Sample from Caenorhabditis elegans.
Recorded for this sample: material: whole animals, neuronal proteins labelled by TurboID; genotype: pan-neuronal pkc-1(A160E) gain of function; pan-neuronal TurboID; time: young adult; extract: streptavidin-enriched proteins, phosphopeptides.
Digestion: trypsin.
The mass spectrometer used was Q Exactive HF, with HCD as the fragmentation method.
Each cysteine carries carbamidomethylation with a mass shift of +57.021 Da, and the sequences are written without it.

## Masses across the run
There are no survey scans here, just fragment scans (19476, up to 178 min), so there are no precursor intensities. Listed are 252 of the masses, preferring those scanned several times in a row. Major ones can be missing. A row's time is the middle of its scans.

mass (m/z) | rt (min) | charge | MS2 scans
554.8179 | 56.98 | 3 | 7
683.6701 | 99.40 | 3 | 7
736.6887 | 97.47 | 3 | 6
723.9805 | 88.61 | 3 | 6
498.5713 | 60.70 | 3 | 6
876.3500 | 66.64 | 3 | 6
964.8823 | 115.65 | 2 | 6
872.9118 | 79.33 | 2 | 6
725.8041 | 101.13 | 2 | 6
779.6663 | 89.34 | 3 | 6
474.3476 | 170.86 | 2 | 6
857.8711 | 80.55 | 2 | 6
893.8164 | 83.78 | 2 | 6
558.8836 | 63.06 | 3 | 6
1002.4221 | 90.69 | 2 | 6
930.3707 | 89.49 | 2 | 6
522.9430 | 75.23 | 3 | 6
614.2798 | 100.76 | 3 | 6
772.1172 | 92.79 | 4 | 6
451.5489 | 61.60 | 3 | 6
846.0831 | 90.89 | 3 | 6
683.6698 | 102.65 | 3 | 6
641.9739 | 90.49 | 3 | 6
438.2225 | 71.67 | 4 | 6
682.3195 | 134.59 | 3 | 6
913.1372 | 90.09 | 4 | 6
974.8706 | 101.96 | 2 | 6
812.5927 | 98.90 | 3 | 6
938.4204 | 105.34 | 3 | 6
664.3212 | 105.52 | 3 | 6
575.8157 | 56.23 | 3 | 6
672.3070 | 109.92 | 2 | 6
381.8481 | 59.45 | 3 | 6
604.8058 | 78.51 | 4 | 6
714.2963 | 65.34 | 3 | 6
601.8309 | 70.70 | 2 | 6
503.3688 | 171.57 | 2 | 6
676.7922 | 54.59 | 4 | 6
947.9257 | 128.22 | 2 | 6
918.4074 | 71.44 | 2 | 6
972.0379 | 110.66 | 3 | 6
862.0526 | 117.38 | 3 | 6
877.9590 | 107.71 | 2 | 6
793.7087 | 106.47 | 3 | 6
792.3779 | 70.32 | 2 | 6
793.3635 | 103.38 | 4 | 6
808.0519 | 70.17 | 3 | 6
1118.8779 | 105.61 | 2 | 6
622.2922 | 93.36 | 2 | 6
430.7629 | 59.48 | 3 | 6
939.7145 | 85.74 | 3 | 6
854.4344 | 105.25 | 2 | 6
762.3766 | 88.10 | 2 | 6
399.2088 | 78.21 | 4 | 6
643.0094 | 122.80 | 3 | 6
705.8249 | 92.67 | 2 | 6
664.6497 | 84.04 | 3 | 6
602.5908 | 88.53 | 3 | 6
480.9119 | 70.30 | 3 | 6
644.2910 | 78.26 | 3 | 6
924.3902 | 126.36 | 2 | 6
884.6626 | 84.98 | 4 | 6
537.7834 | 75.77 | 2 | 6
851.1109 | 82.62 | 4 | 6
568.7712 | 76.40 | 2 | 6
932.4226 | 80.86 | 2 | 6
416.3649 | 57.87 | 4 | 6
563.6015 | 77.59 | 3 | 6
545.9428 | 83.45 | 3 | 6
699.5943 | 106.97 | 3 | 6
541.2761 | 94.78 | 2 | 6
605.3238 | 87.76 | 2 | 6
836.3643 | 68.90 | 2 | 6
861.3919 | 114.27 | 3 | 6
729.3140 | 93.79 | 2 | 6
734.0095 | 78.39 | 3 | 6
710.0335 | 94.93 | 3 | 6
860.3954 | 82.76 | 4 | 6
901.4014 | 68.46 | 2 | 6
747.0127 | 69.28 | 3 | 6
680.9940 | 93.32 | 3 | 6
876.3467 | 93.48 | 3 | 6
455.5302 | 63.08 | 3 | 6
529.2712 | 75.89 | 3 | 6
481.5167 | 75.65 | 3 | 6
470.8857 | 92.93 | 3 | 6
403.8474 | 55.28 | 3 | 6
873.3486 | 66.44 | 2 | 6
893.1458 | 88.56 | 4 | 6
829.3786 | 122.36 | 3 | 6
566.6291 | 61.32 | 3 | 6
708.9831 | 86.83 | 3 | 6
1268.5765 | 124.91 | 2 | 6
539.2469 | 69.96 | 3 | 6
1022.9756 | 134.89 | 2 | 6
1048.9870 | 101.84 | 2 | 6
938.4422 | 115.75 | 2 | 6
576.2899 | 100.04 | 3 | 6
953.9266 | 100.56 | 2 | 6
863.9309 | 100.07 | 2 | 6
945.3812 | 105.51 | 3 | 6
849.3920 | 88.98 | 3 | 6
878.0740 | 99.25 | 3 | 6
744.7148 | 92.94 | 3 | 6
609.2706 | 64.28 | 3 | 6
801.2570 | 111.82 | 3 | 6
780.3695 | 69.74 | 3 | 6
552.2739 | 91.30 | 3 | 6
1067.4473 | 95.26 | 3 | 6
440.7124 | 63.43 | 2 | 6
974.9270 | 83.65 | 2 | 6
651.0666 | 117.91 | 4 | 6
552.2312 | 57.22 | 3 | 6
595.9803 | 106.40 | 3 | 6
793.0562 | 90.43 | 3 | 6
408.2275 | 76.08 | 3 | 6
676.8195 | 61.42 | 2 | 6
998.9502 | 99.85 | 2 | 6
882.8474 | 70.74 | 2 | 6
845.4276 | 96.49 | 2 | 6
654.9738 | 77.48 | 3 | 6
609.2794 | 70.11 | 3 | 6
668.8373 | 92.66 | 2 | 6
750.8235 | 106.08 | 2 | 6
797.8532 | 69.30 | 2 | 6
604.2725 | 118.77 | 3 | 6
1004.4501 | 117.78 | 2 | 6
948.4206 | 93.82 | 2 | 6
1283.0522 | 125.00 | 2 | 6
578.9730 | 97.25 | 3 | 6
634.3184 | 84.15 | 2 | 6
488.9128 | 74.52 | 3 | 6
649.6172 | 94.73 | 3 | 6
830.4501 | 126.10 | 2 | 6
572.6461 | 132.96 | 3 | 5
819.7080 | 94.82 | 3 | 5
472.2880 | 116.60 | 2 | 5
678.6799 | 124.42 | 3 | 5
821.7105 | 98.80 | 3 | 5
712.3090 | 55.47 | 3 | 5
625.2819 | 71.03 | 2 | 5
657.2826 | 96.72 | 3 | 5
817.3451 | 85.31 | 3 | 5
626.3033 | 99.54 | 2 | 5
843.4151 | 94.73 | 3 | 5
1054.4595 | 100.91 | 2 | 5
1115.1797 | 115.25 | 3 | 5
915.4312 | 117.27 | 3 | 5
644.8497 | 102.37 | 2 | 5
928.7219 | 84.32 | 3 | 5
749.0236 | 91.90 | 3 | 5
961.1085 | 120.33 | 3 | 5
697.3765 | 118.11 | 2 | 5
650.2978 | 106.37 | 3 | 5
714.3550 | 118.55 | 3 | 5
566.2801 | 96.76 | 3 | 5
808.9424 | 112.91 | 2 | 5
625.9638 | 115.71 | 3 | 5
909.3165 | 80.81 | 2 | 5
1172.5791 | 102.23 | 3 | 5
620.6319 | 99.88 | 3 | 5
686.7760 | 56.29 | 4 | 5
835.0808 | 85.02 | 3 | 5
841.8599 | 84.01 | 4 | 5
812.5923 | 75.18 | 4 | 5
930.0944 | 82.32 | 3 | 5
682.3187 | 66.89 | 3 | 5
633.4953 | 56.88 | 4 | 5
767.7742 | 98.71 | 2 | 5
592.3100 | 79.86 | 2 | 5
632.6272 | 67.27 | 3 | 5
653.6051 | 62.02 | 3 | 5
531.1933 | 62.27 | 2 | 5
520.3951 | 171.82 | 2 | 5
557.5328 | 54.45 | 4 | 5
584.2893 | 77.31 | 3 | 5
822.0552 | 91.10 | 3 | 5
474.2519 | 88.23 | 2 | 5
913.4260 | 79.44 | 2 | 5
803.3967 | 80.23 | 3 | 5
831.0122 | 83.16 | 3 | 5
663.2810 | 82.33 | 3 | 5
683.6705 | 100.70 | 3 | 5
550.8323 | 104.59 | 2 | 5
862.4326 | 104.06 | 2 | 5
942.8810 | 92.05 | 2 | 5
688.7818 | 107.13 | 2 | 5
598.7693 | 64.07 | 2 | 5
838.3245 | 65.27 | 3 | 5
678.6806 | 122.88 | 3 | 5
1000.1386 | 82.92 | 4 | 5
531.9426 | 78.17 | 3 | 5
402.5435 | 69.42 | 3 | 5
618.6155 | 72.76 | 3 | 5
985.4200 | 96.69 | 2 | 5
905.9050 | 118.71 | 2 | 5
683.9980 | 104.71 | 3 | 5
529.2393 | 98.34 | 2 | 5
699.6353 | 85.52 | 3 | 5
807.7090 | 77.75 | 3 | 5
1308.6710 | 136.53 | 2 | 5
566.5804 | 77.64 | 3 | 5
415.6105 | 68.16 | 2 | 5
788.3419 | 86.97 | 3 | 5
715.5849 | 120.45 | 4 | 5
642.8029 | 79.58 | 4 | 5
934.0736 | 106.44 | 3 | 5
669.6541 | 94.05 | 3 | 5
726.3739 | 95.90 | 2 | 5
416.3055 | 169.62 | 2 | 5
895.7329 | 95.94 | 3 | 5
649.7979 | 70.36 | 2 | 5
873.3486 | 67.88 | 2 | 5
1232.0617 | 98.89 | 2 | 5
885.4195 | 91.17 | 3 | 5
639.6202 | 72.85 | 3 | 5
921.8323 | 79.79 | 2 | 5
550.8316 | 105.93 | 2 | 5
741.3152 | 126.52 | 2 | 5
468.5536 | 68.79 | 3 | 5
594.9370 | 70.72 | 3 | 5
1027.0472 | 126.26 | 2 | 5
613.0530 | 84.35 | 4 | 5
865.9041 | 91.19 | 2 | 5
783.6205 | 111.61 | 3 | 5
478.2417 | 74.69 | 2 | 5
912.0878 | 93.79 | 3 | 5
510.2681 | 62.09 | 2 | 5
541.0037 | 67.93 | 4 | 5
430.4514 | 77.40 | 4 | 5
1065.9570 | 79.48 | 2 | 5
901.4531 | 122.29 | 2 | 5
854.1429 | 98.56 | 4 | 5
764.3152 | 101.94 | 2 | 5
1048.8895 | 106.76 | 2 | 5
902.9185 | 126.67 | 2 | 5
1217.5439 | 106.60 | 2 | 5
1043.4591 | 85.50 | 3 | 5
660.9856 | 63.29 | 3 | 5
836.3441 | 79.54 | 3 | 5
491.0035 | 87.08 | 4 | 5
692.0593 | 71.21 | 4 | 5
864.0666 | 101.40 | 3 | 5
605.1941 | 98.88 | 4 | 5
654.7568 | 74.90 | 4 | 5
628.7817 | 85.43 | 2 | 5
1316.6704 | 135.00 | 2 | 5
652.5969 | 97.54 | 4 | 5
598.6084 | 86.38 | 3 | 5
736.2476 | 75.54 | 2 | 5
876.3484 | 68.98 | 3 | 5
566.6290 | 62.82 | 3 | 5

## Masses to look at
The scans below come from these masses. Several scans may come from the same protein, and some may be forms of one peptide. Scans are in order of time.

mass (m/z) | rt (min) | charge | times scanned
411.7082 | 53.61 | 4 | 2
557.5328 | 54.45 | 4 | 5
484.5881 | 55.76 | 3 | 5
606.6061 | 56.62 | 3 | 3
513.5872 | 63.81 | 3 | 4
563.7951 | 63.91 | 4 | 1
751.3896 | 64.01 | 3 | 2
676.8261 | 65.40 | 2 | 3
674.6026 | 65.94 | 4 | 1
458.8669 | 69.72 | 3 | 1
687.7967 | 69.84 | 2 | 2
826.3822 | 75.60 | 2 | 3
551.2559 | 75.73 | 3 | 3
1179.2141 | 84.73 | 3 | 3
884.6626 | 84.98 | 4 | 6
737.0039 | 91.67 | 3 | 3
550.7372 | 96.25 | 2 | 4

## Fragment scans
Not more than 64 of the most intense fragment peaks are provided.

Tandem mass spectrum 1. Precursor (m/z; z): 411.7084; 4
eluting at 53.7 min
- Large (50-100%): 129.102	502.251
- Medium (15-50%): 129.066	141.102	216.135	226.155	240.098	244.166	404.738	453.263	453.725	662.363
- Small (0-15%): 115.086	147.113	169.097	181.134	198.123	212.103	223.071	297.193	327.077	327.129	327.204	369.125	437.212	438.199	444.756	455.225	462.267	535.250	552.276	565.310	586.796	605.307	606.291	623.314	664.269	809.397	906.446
Putative peptide: EQSKPAPPKQQT[Phospho]PK
Conf.: fairly high
Alternatives: none close
Assignments: 129.102 is y1-18, 502.251 is y8^2, 244.166 is y2, 453.263 is y8-98^2, 226.155 is y2-18, 216.135 is internal-SK, 404.738 is y7-98^2, 141.102 is internal-PA-28, 453.725 is y7^2, 240.098 is b2-18, 552.276 is b5-18, 169.097 is internal-PA, 623.314 is b6-18, 906.446 is y7, 147.113 is y1, 455.225 is b4-18, 664.269 is y5-17, 809.397 is y6, 198.123 is internal-SK-18, 327.204 is y3-98, 327.129 is b3-18, 297.193 is internal-KPA

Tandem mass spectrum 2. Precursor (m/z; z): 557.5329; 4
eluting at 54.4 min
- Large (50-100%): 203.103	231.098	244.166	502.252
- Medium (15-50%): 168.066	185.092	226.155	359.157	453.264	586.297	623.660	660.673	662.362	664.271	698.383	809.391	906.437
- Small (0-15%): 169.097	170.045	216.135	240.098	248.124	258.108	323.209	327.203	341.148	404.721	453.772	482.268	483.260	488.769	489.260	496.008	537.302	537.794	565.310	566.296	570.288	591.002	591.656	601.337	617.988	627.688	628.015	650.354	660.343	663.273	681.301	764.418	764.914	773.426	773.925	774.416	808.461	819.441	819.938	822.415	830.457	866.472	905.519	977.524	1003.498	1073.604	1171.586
Against scan 1, this peptide measures about 583.30 Da heavier. Shared peaks include scan 1's y2, y6, y7 and y8^2.
Putative peptide: TEQPKEQSKPAPPKQQT[Phospho]PK
Conf.: high
Alternatives: none close
Assignments: 203.103 is a2, 244.166 is y2, 502.252 is y8^2, 231.098 is b2, 226.155 is y2-18, 453.264 is y8-98^2, 623.660 is y16^3, 698.383 is internal-PKEQSK, 906.437 is y7, 664.271 is y5-17, 359.157 is b3, 586.297 is y10^2, 809.391 is y6, 808.461 is y7-98, 169.097 is internal-PA, 1003.498 is y8, 323.209 is internal-PPK, 240.098 is internal-EQ-18, 764.914 is b14-18^2, 905.519 is y8-98, 216.135 is internal-SK, 773.925 is y14-98^2 isotope, 258.108 is internal-EQ, 570.288 is internal-PKEQS, 566.296 is b5-18, 681.301 is y5, 773.426 is y14-98^2, 341.148 is y5^2, 1073.604 is y10-98, 327.203 is y3-98, 483.260 is internal-EQPK, 822.415 is y14^2, 1171.586 is y10

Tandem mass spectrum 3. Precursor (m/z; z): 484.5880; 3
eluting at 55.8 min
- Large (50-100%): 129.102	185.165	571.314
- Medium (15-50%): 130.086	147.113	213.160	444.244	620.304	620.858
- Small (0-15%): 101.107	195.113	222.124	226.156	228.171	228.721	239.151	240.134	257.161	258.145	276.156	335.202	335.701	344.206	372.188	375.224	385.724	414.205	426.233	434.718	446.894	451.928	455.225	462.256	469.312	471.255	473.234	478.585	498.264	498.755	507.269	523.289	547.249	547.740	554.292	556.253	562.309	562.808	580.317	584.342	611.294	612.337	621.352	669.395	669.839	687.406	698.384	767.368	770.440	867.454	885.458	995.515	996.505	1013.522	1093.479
Putative peptide: IVKQDT[Phospho]PKSVEK
Conf.: high
Alternatives: none close
Assignments: 129.102 is y1-18, 185.165 is a2, 571.314 is y10-98^2, 147.113 is y1, 130.086 is y1-17, 620.304 is y10^2, 213.160 is b2, 444.244 is y4-18, 344.206 is y6^2, 451.928 is parent-98^3, 258.145 is y2-18, 226.156 is b4-18^2, 507.269 is y9-98^2, 228.171 is internal-VK, 669.839 is y11^2, 687.406 is y6, 669.395 is y6-18, 276.156 is y2, 372.188 is internal-KQD, 547.740 is y9-17^2, 1013.522 is y9-98, 471.255 is internal-VKQD, 385.724 is y7-98^2, 462.256 is y4, 446.894 is y11^3, 375.224 is y3, 547.249 is y9-18^2, 770.440 is y7-98, 556.253 is y9^2, 584.342 is b5, 469.312 is b4, 335.202 is y6-18^2, 611.294 is y10-18^2, 101.107 is imm. K, 257.161 is internal-KQ, 478.585 is parent-18^3, 434.718 is y7^2

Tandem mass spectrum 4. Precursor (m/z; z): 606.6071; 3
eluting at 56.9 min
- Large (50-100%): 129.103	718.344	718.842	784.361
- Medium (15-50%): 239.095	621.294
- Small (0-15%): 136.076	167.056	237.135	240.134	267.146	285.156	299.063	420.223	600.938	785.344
Putative peptide: KSS[Phospho]PPAEEKYSNSGTR
Conf.: medium
Alternatives: KS[Phospho]SPPAEEKYSNSGTR [very low]
Assignments (best match): 718.842 is y13^2 isotope, 784.361 is y7, 718.344 is y13^2, 621.294 is y6, 136.076 is imm. Y, 285.156 is b3-98, 240.134 is b5-98^2, 600.938 is parent-17^3, 420.223 is y4

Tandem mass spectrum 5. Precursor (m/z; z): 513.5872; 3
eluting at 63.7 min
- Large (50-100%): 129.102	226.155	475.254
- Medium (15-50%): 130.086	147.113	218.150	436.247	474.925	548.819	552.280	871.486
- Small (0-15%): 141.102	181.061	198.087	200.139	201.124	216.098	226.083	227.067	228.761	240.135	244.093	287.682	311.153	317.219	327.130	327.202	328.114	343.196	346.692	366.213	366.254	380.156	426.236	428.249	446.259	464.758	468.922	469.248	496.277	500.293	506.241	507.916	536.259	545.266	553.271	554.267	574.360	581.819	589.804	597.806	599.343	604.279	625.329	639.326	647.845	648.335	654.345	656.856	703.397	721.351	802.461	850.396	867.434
Putative peptide: QDTPKS[Phospho]VEKEVAK
Conf.: high
Alternatives: none close
Assignments: 129.102 is y1-18, 226.155 is internal-PK, 147.113 is y1, 130.086 is y1-17, 436.247 is y8-98^2, 218.150 is y2, 552.280 is b5-18, 548.819 is y10-98^2, 871.486 is y8-98, 446.259 is y4, 574.360 is y5, 227.067 is b2-17, 317.219 is y3, 599.343 is y11-98^2, 648.335 is y11^2, 703.397 is y6, 327.130 is b3-18, 428.249 is y4-18, 226.083 is b2-18, 639.326 is y11-18^2, 656.856 is y12-98^2, 802.461 is y7, 328.114 is b3-17, 244.093 is b2, 327.202 is internal-TPK, 597.806 is y10^2, 343.196 is y6-18^2, 287.682 is y5^2, 500.293 is y9-98^2, 201.124 is y2-17, 216.098 is a2, 200.139 is y2-18, 507.916 is parent-17^3

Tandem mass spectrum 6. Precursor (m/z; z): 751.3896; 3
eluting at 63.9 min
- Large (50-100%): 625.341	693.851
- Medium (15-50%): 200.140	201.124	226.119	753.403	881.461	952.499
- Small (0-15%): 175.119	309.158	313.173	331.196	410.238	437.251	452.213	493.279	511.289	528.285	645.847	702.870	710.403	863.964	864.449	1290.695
Putative peptide: EVAKT[Phospho]PQKPQLAQQPPQQR
Conf.: high
Alternatives: none close
Assignments: 625.341 is y5, 200.140 is internal-AK, 952.499 is y8, 226.119 is internal-PQ, 881.461 is y7, 753.403 is y6, 201.124 is a2, 1290.695 is y11, 410.238 is b4-18, 511.289 is b5-98, 528.285 is y4, 175.119 is y1, 645.847 is y11^2, 863.964 is y15-98^2, 313.173 is y5^2

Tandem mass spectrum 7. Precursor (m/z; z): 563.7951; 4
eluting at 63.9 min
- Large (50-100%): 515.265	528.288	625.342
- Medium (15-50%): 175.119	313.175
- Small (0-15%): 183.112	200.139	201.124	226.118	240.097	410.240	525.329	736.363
Same neutral mass as scan 6, at another charge and at about the same time. Recurring here: that scan's y1, y4, y5 and y5^2.
Putative peptide: EVAKT[Phospho]PQKPQLAQQPPQQR
Conf.: low
Alternatives: none close
Assignments: 625.342 is y5, 528.288 is y4, 313.175 is y5^2, 175.119 is y1, 201.124 is a2, 226.118 is internal-PQ, 200.139 is internal-AK, 410.240 is b4-18, 736.363 is y6-17

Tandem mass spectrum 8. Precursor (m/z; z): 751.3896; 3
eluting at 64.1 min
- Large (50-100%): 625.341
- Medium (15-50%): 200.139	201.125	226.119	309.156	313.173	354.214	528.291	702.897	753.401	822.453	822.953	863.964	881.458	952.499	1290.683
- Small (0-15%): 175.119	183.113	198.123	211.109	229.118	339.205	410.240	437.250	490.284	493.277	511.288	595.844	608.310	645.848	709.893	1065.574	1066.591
Same precursor as scan 6 and at about the same time. Shared peaks include that scan's y4, y5, y5^2, y6, y7, y8, y11 and y11^2.
Putative peptide: EVAKT[Phospho]PQKPQLAQQPPQQR
Conf.: high
Alternatives: none close
Assignments: 625.341 is y5, 200.139 is internal-AK, 226.119 is internal-PQ, 881.458 is y7, 753.401 is y6, 313.173 is y5^2, 1290.683 is y11, 201.125 is a2, 822.953 is y14^2 isotope, 952.499 is y8, 528.291 is y4, 863.964 is y15-98^2, 354.214 is internal-PQK, 822.453 is y14^2, 229.118 is b2, 645.848 is y11^2, 511.288 is b5-98, 410.240 is b4-18, 1065.574 is y9, 175.119 is y1, 608.310 is y5-17, 198.123 is internal-PQ-28, 709.893 is y12^2, 339.205 is internal-PQL, 211.109 is b2-18

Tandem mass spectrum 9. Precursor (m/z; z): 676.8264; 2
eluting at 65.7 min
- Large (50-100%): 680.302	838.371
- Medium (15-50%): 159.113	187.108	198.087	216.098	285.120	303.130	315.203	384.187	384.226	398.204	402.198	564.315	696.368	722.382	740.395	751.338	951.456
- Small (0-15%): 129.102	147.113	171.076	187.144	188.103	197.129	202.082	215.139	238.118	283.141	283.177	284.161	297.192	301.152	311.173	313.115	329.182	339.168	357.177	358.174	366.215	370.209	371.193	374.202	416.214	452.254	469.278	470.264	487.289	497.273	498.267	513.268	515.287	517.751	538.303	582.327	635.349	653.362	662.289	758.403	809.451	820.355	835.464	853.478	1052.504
Putative peptide: VSNTISAPTS[Phospho]PAK
Conf.: high
Alternatives: none close
Assignments: 838.371 is y8, 680.302 is y6, 384.187 is b4-18, 315.203 is y3, 951.456 is y9, 402.198 is b4, 285.120 is internal-SNT-18, 740.395 is y8-98, 216.098 is internal-NT, 187.108 is b2, 751.338 is y7, 303.130 is internal-SNT, 384.226 is y4-98, 198.087 is internal-NT-18, 159.113 is a2, 582.327 is y6-98, 202.082 is internal-SN, 188.103 is internal-NT-28, 497.273 is b5-18, 357.177 is internal-SAPT, 1052.504 is y10, 311.173 is internal-NTI-18, 301.152 is b3, 129.102 is y1-18, 283.141 is b3-18, 215.139 is internal-TI, 147.113 is y1, 487.289 is a5, 853.478 is y9-98, 416.214 is internal-SNTI, 517.751 is y10-18^2, 820.355 is y8-18, 374.202 is a4, 653.362 is y7-98, 662.289 is y6-18, 515.287 is b5, 329.182 is internal-NTI, 197.129 is internal-TI-18, 187.144 is internal-TI-28, 297.192 is y3-18

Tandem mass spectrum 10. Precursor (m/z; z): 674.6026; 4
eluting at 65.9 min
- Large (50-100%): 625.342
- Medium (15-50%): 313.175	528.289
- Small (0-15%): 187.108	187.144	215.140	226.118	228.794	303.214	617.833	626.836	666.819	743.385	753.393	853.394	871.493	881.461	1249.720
Relative to scan 6, this peptide measures about 443.23 Da heavier. Recurring here: scan 6's y4, y5, y5^2, y6 and y7.
Putative peptide: SVEKEVAKT[Phospho]PQKPQLAQQPPQQR
Conf.: fairly high
Alternatives: none close
Assignments: 625.342 is y5, 313.175 is y5^2, 528.289 is y4, 753.393 is y6, 881.461 is y7, 871.493 is b8, 187.108 is b2, 226.118 is internal-PQ

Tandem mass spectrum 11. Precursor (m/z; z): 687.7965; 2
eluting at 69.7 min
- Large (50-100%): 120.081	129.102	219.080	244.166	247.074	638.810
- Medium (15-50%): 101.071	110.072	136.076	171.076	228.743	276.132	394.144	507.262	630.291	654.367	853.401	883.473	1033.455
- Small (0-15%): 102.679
Putative peptide: DMFQTANRS[Phospho]PK
Conf.: high
Alternatives: none close
Assignments: 638.810 is parent-98^2, 247.074 is b2, 219.080 is a2, 120.081 is imm. F, 244.166 is y2, 129.102 is y1-18, 101.071 is imm. Q, 853.401 is y7, 883.473 is y8-98, 654.367 is y6-98, 630.291 is y10^2, 394.144 is b3, 276.132 is internal-FQ, 1033.455 is b9-98

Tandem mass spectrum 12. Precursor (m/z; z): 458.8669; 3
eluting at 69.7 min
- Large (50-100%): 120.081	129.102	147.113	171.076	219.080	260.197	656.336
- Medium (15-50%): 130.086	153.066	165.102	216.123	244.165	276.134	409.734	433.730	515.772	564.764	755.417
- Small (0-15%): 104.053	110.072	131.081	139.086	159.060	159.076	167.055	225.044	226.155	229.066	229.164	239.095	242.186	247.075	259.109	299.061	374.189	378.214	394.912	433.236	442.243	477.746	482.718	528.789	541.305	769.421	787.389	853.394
Same neutral mass as scan 11, at another charge and at about the same time. The peaks in common include scan 11's b2, y2 and y7.
Putative peptide: DMFQTANRS[Phospho]PK
Conf.: fairly high
Alternatives: DMFQT[Phospho]ANRSPK [very low]
Assignments (best match): 120.081 is imm. F, 219.080 is a2, 129.102 is y1-18, 147.113 is y1, 244.165 is y2, 130.086 is y1-17, 515.772 is y9-98^2, 755.417 is y7-98, 564.764 is y9^2, 853.394 is y7, 247.075 is b2, 226.155 is y2-18, 104.053 is imm. M, 378.214 is y7-98^2, 442.243 is y8-98^2, 482.718 is b8^2, 229.066 is b2-18

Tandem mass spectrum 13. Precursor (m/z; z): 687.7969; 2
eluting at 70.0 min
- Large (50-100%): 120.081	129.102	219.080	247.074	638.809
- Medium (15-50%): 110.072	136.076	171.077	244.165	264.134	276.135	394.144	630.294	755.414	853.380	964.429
The same neutral mass as scan 12, in a different charge state and at about the same time. The peaks in common include that scan's b2, y2 and y7.
Putative peptide: DMFQTANRS[Phospho]PK
Conf.: fairly high
Alternatives: DMFQT[Phospho]ANRSPK [very low]
Assignments (best match): 129.102 is y1-18, 638.809 is parent-98^2, 120.081 is imm. F, 219.080 is a2, 247.074 is b2, 755.414 is y7-98, 244.165 is y2, 276.135 is internal-FQ, 630.294 is y10^2, 964.429 is b8, 853.380 is y7, 394.144 is b3

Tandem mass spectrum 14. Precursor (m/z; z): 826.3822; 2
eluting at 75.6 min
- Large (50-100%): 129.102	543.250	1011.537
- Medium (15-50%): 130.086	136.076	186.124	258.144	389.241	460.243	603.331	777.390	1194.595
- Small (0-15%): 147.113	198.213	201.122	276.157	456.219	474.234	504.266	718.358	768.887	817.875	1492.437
Putative peptide: SSGKNS[Phospho]PPVDVDLEK
Conf.: high
Alternatives: none close
Assignments: 129.102 is y1-18, 1011.537 is y9, 543.250 is b6-98, 777.390 is parent-98^2, 186.124 is internal-GK, 1194.595 is y11-98, 603.331 is y5, 130.086 is y1-17, 389.241 is y3, 258.144 is y2-18, 504.266 is y4, 147.113 is y1, 817.875 is parent-17^2, 456.219 is b5-18, 718.358 is y6, 474.234 is b5, 276.157 is y2

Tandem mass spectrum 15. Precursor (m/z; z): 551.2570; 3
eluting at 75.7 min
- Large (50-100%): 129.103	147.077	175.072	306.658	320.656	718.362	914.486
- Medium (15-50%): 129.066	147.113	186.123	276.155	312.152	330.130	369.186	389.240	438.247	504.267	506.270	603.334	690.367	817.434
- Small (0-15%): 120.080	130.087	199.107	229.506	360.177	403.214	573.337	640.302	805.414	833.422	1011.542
The same neutral mass as scan 14, at another charge and at about the same time. The peaks in common include that scan's y1, y2, y3, y4, y5, y6 and y9.
Putative peptide: SSGKNS[Phospho]PPVDVDLEK
Conf.: high
Alternatives: none close
Assignments: 718.362 is y6, 147.077 is a2, 320.656 is b7-98^2, 175.072 is b2, 129.103 is y1-18, 914.486 is y8, 817.434 is y7, 147.113 is y1, 389.240 is y3, 369.186 is b8-98^2, 504.267 is y4, 186.123 is internal-GK, 330.130 is internal-DVD, 506.270 is y9^2, 276.155 is y2, 690.367 is y13-98^2, 603.334 is y5, 1011.542 is y9, 130.087 is y1-17, 640.302 is b7-98

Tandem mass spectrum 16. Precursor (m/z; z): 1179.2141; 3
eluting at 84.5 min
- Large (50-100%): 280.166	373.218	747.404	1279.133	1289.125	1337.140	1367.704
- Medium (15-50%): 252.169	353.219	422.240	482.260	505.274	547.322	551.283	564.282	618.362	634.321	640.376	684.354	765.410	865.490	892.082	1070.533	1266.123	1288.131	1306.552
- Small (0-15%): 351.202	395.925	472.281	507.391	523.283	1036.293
Putative peptide: IT[Phospho]SPIAAEPPAT[Phospho]SPTTSAVTN[Deamidated]GHGNHGPAPAVPTR
Conf.: low
Alternatives: none close
Assignments: 1367.704 is y14, 1337.140 is y27^2, 373.218 is y3, 640.376 is y6, 1288.131 is y27-98^2, 684.354 is y14^2, 865.490 is y9, 353.219 is internal-PIAA, 1070.533 is y22^2, 765.410 is b8-98, 482.260 is internal-PIAAE, 472.281 is y4

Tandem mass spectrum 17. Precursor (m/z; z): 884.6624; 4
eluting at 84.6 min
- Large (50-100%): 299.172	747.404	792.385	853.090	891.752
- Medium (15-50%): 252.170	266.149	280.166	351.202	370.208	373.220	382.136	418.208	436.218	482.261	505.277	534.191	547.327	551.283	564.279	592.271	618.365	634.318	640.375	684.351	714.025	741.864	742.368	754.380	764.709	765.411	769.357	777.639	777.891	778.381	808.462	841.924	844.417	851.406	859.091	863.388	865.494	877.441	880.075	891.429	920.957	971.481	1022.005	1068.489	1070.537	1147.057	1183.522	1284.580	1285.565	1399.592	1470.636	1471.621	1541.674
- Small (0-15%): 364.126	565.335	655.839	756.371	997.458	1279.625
Putative peptide: IT[Phospho]SPIAAEPPAT[Phospho]SPTTSAVTN[Deamidated]GHGNHGPAPAVPTR
Conf.: fairly high
Alternatives: none close
Assignments: 891.752 is y27^3, 792.385 is y16^2, 920.957 is y19^2, 1070.537 is y22^2, 684.351 is y14^2, 841.924 is y17^2, 865.494 is y9, 765.411 is b8-98, 373.220 is y3, 742.368 is y15^2 isotope, 266.149 is internal-PPA, 808.462 is y8, 971.481 is y20^2, 877.441 is y18^2, 640.375 is y6, 592.271 is b5, 382.136 is b3, 482.261 is internal-PIAAE, 714.025 is y22^3, 741.864 is y15^2, 863.388 is b8, 1022.005 is y21^2, 564.279 is a5, 655.839 is y13^2, 565.335 is b6-98, 364.126 is b3-18

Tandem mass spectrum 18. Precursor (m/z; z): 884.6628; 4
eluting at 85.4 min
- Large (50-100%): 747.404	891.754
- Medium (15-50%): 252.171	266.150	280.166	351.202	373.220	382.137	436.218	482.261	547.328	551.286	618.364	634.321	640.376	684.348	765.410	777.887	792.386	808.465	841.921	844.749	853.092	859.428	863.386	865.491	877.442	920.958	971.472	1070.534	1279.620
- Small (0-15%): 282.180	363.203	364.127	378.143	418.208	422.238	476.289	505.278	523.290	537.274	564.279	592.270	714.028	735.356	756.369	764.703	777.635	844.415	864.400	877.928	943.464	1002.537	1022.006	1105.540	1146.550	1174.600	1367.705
The same precursor as scan 17. Recurring here: that scan's y17^2, y18^2, y19^2, y20^2, y21^2, y22^2, y22^3 and y27^3.
Putative peptide: IT[Phospho]SPIAAEPPAT[Phospho]SPTTSAVTN[Deamidated]GHGNHGPAPAVPTR
Conf.: fairly high
Alternatives: none close
Assignments: 891.754 is y27^3, 1070.534 is y22^2, 373.220 is y3, 792.386 is y16^2, 765.410 is b8-98, 877.442 is y18^2, 684.348 is y14^2, 382.137 is b3, 920.958 is y19^2, 971.472 is y20^2, 841.921 is y17^2, 482.261 is internal-PIAAE, 865.491 is y9, 808.465 is y8, 640.376 is y6, 266.150 is internal-PPA, 863.386 is b8, 592.270 is b5, 364.127 is b3-18, 1022.006 is y21^2, 1002.537 is y10, 714.028 is y22^3, 1367.705 is y14, 564.279 is a5, 282.180 is internal-PIA, 1105.540 is y23-17^2

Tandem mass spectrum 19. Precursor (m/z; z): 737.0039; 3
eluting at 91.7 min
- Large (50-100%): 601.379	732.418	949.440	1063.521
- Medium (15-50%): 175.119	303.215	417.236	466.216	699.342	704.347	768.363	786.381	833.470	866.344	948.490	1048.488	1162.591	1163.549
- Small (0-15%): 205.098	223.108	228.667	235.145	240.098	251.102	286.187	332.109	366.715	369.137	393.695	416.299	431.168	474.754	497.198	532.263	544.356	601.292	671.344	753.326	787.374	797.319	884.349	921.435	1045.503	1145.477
Putative peptide: TGS[Phospho]RESVSYVDDTMGQLKR
Conf.: low
Alternatives: TGSRES[Phospho]VSYVDDTMGQLKR [very low]; T[Phospho]GSRESVSYVDDTMGQLKR [very low]
Assignments (best match): 1063.521 is y9, 601.379 is y5, 949.440 is b9-98, 732.418 is y6, 948.490 is y8, 786.381 is b8-98, 175.119 is y1, 704.347 is parent-98^3, 833.470 is y7, 699.342 is b7-98, 1162.591 is y10, 866.344 is b8-18, 417.236 is y7^2, 303.215 is y2, 532.263 is y9^2, 416.299 is y3, 251.102 is internal-SY, 544.356 is y4, 223.108 is internal-SY-28, 474.754 is y8^2, 332.109 is internal-DDT, 1045.503 is y9-18, 884.349 is b8, 366.715 is y6^2, 797.319 is b7, 393.695 is b8-98^2, 286.187 is y2-17

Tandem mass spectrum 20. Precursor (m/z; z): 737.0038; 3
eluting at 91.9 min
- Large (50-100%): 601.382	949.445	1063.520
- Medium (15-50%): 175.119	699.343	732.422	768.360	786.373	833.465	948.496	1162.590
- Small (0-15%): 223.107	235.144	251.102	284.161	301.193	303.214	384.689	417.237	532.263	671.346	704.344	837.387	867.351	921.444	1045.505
Putative peptide: TGSRES[Phospho]VSYVDDTMGQLKR
Conf.: very low
Alternatives: TGS[Phospho]RESVSYVDDTMGQLKR [very low]; T[Phospho]GSRESVSYVDDTMGQLKR [very low]; TGSRESVS[Phospho]YVDDTMGQLKR [very low]
Assignments (best match): 1063.520 is y9, 601.382 is y5, 949.445 is b9-98, 732.422 is y6, 175.119 is y1, 786.373 is b8-98, 833.465 is y7, 948.496 is y8, 1162.590 is y10, 699.343 is b7-98, 417.237 is y7^2, 704.344 is parent-98^3, 303.214 is y2, 251.102 is internal-SY, 301.193 is y5^2, 1045.505 is y9-18, 532.263 is y9^2, 223.107 is internal-SY-28

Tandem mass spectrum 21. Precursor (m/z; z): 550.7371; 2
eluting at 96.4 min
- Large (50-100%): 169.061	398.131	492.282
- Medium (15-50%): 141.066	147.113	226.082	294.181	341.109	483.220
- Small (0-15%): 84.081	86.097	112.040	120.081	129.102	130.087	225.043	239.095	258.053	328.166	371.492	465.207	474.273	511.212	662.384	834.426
Putative peptide: [Acetyl]-S[Phospho]GGDGIPTFK
Conf.: high
Alternatives: none close
Assignments: 398.131 is b5-98, 492.282 is y4, 169.061 is b2-98, 226.082 is b3-98, 341.109 is b4-98, 294.181 is y2, 147.113 is y1, 834.426 is y8, 129.102 is y1-18, 662.384 is y6, 84.081 is imm. K-17, 86.097 is imm. L/I, 511.212 is b6-98, 474.273 is y4-18, 130.087 is y1-17, 120.081 is imm. F

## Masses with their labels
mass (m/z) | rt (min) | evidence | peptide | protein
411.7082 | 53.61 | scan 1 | EQSKPAPPKQQT[Phospho]PK | gtbp-1
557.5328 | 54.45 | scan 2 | TEQPKEQSKPAPPKQQT[Phospho]PK | gtbp-1
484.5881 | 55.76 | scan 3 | IVKQDT[Phospho]PKSVEK | gtbp-1
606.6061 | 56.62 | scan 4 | KSS[Phospho]PPAEEKYSNSGTR (site uncertain) | wac-1.1
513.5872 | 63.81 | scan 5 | QDTPKS[Phospho]VEKEVAK | gtbp-1
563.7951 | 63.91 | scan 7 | EVAKT[Phospho]PQKPQLAQQPPQQR (uncertain) | gtbp-1, if the peptide is right
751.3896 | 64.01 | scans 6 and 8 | EVAKT[Phospho]PQKPQLAQQPPQQR | gtbp-1
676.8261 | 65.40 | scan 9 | VSNTISAPTS[Phospho]PAK | snn-1
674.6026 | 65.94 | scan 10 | SVEKEVAKT[Phospho]PQKPQLAQQPPQQR | gtbp-1
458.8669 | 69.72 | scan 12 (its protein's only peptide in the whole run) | DMFQTANRS[Phospho]PK (site uncertain) | C02B10.4 (rests on one peptide)
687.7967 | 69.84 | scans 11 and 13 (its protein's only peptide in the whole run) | DMFQTANRS[Phospho]PK | C02B10.4 (rests on one peptide)
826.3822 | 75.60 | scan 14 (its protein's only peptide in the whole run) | SSGKNS[Phospho]PPVDVDLEK | tbc-3 (rests on one peptide)
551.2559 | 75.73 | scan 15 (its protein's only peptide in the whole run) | SSGKNS[Phospho]PPVDVDLEK | tbc-3 (rests on one peptide)
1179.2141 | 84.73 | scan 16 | IT[Phospho]SPIAAEPPAT[Phospho]SPTTSAVTN[Deamidated]GHGNHGPAPAVPTR (uncertain) | snn-1, if the peptide is right
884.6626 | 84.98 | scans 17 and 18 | IT[Phospho]SPIAAEPPAT[Phospho]SPTTSAVTN[Deamidated]GHGNHGPAPAVPTR | snn-1
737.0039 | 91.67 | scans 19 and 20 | TGS[Phospho]RESVSYVDDTMGQLKR (site uncertain) | snn-1
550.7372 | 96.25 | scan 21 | [Acetyl]-S[Phospho]GGDGIPTFK | ran-1

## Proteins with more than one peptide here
- Scans 1, 2, 3, 5, 6, 8 and 10: 6 peptides of Ras GTPase-activating protein-binding protein gtbp-1 (gtbp-1, Q21351). These scans cover residues 180-198 and 204-234 of its 473 residues. Scan 7 may belong here too.
- Scans 9, 17, 18, 19 and 20: 3 peptides of ATP-grasp domain-containing protein (snn-1, Q8MXU3). These scans cover residues 38-50, 375-409 and 448-466 of its 474 residues. Scan 16 may belong here too.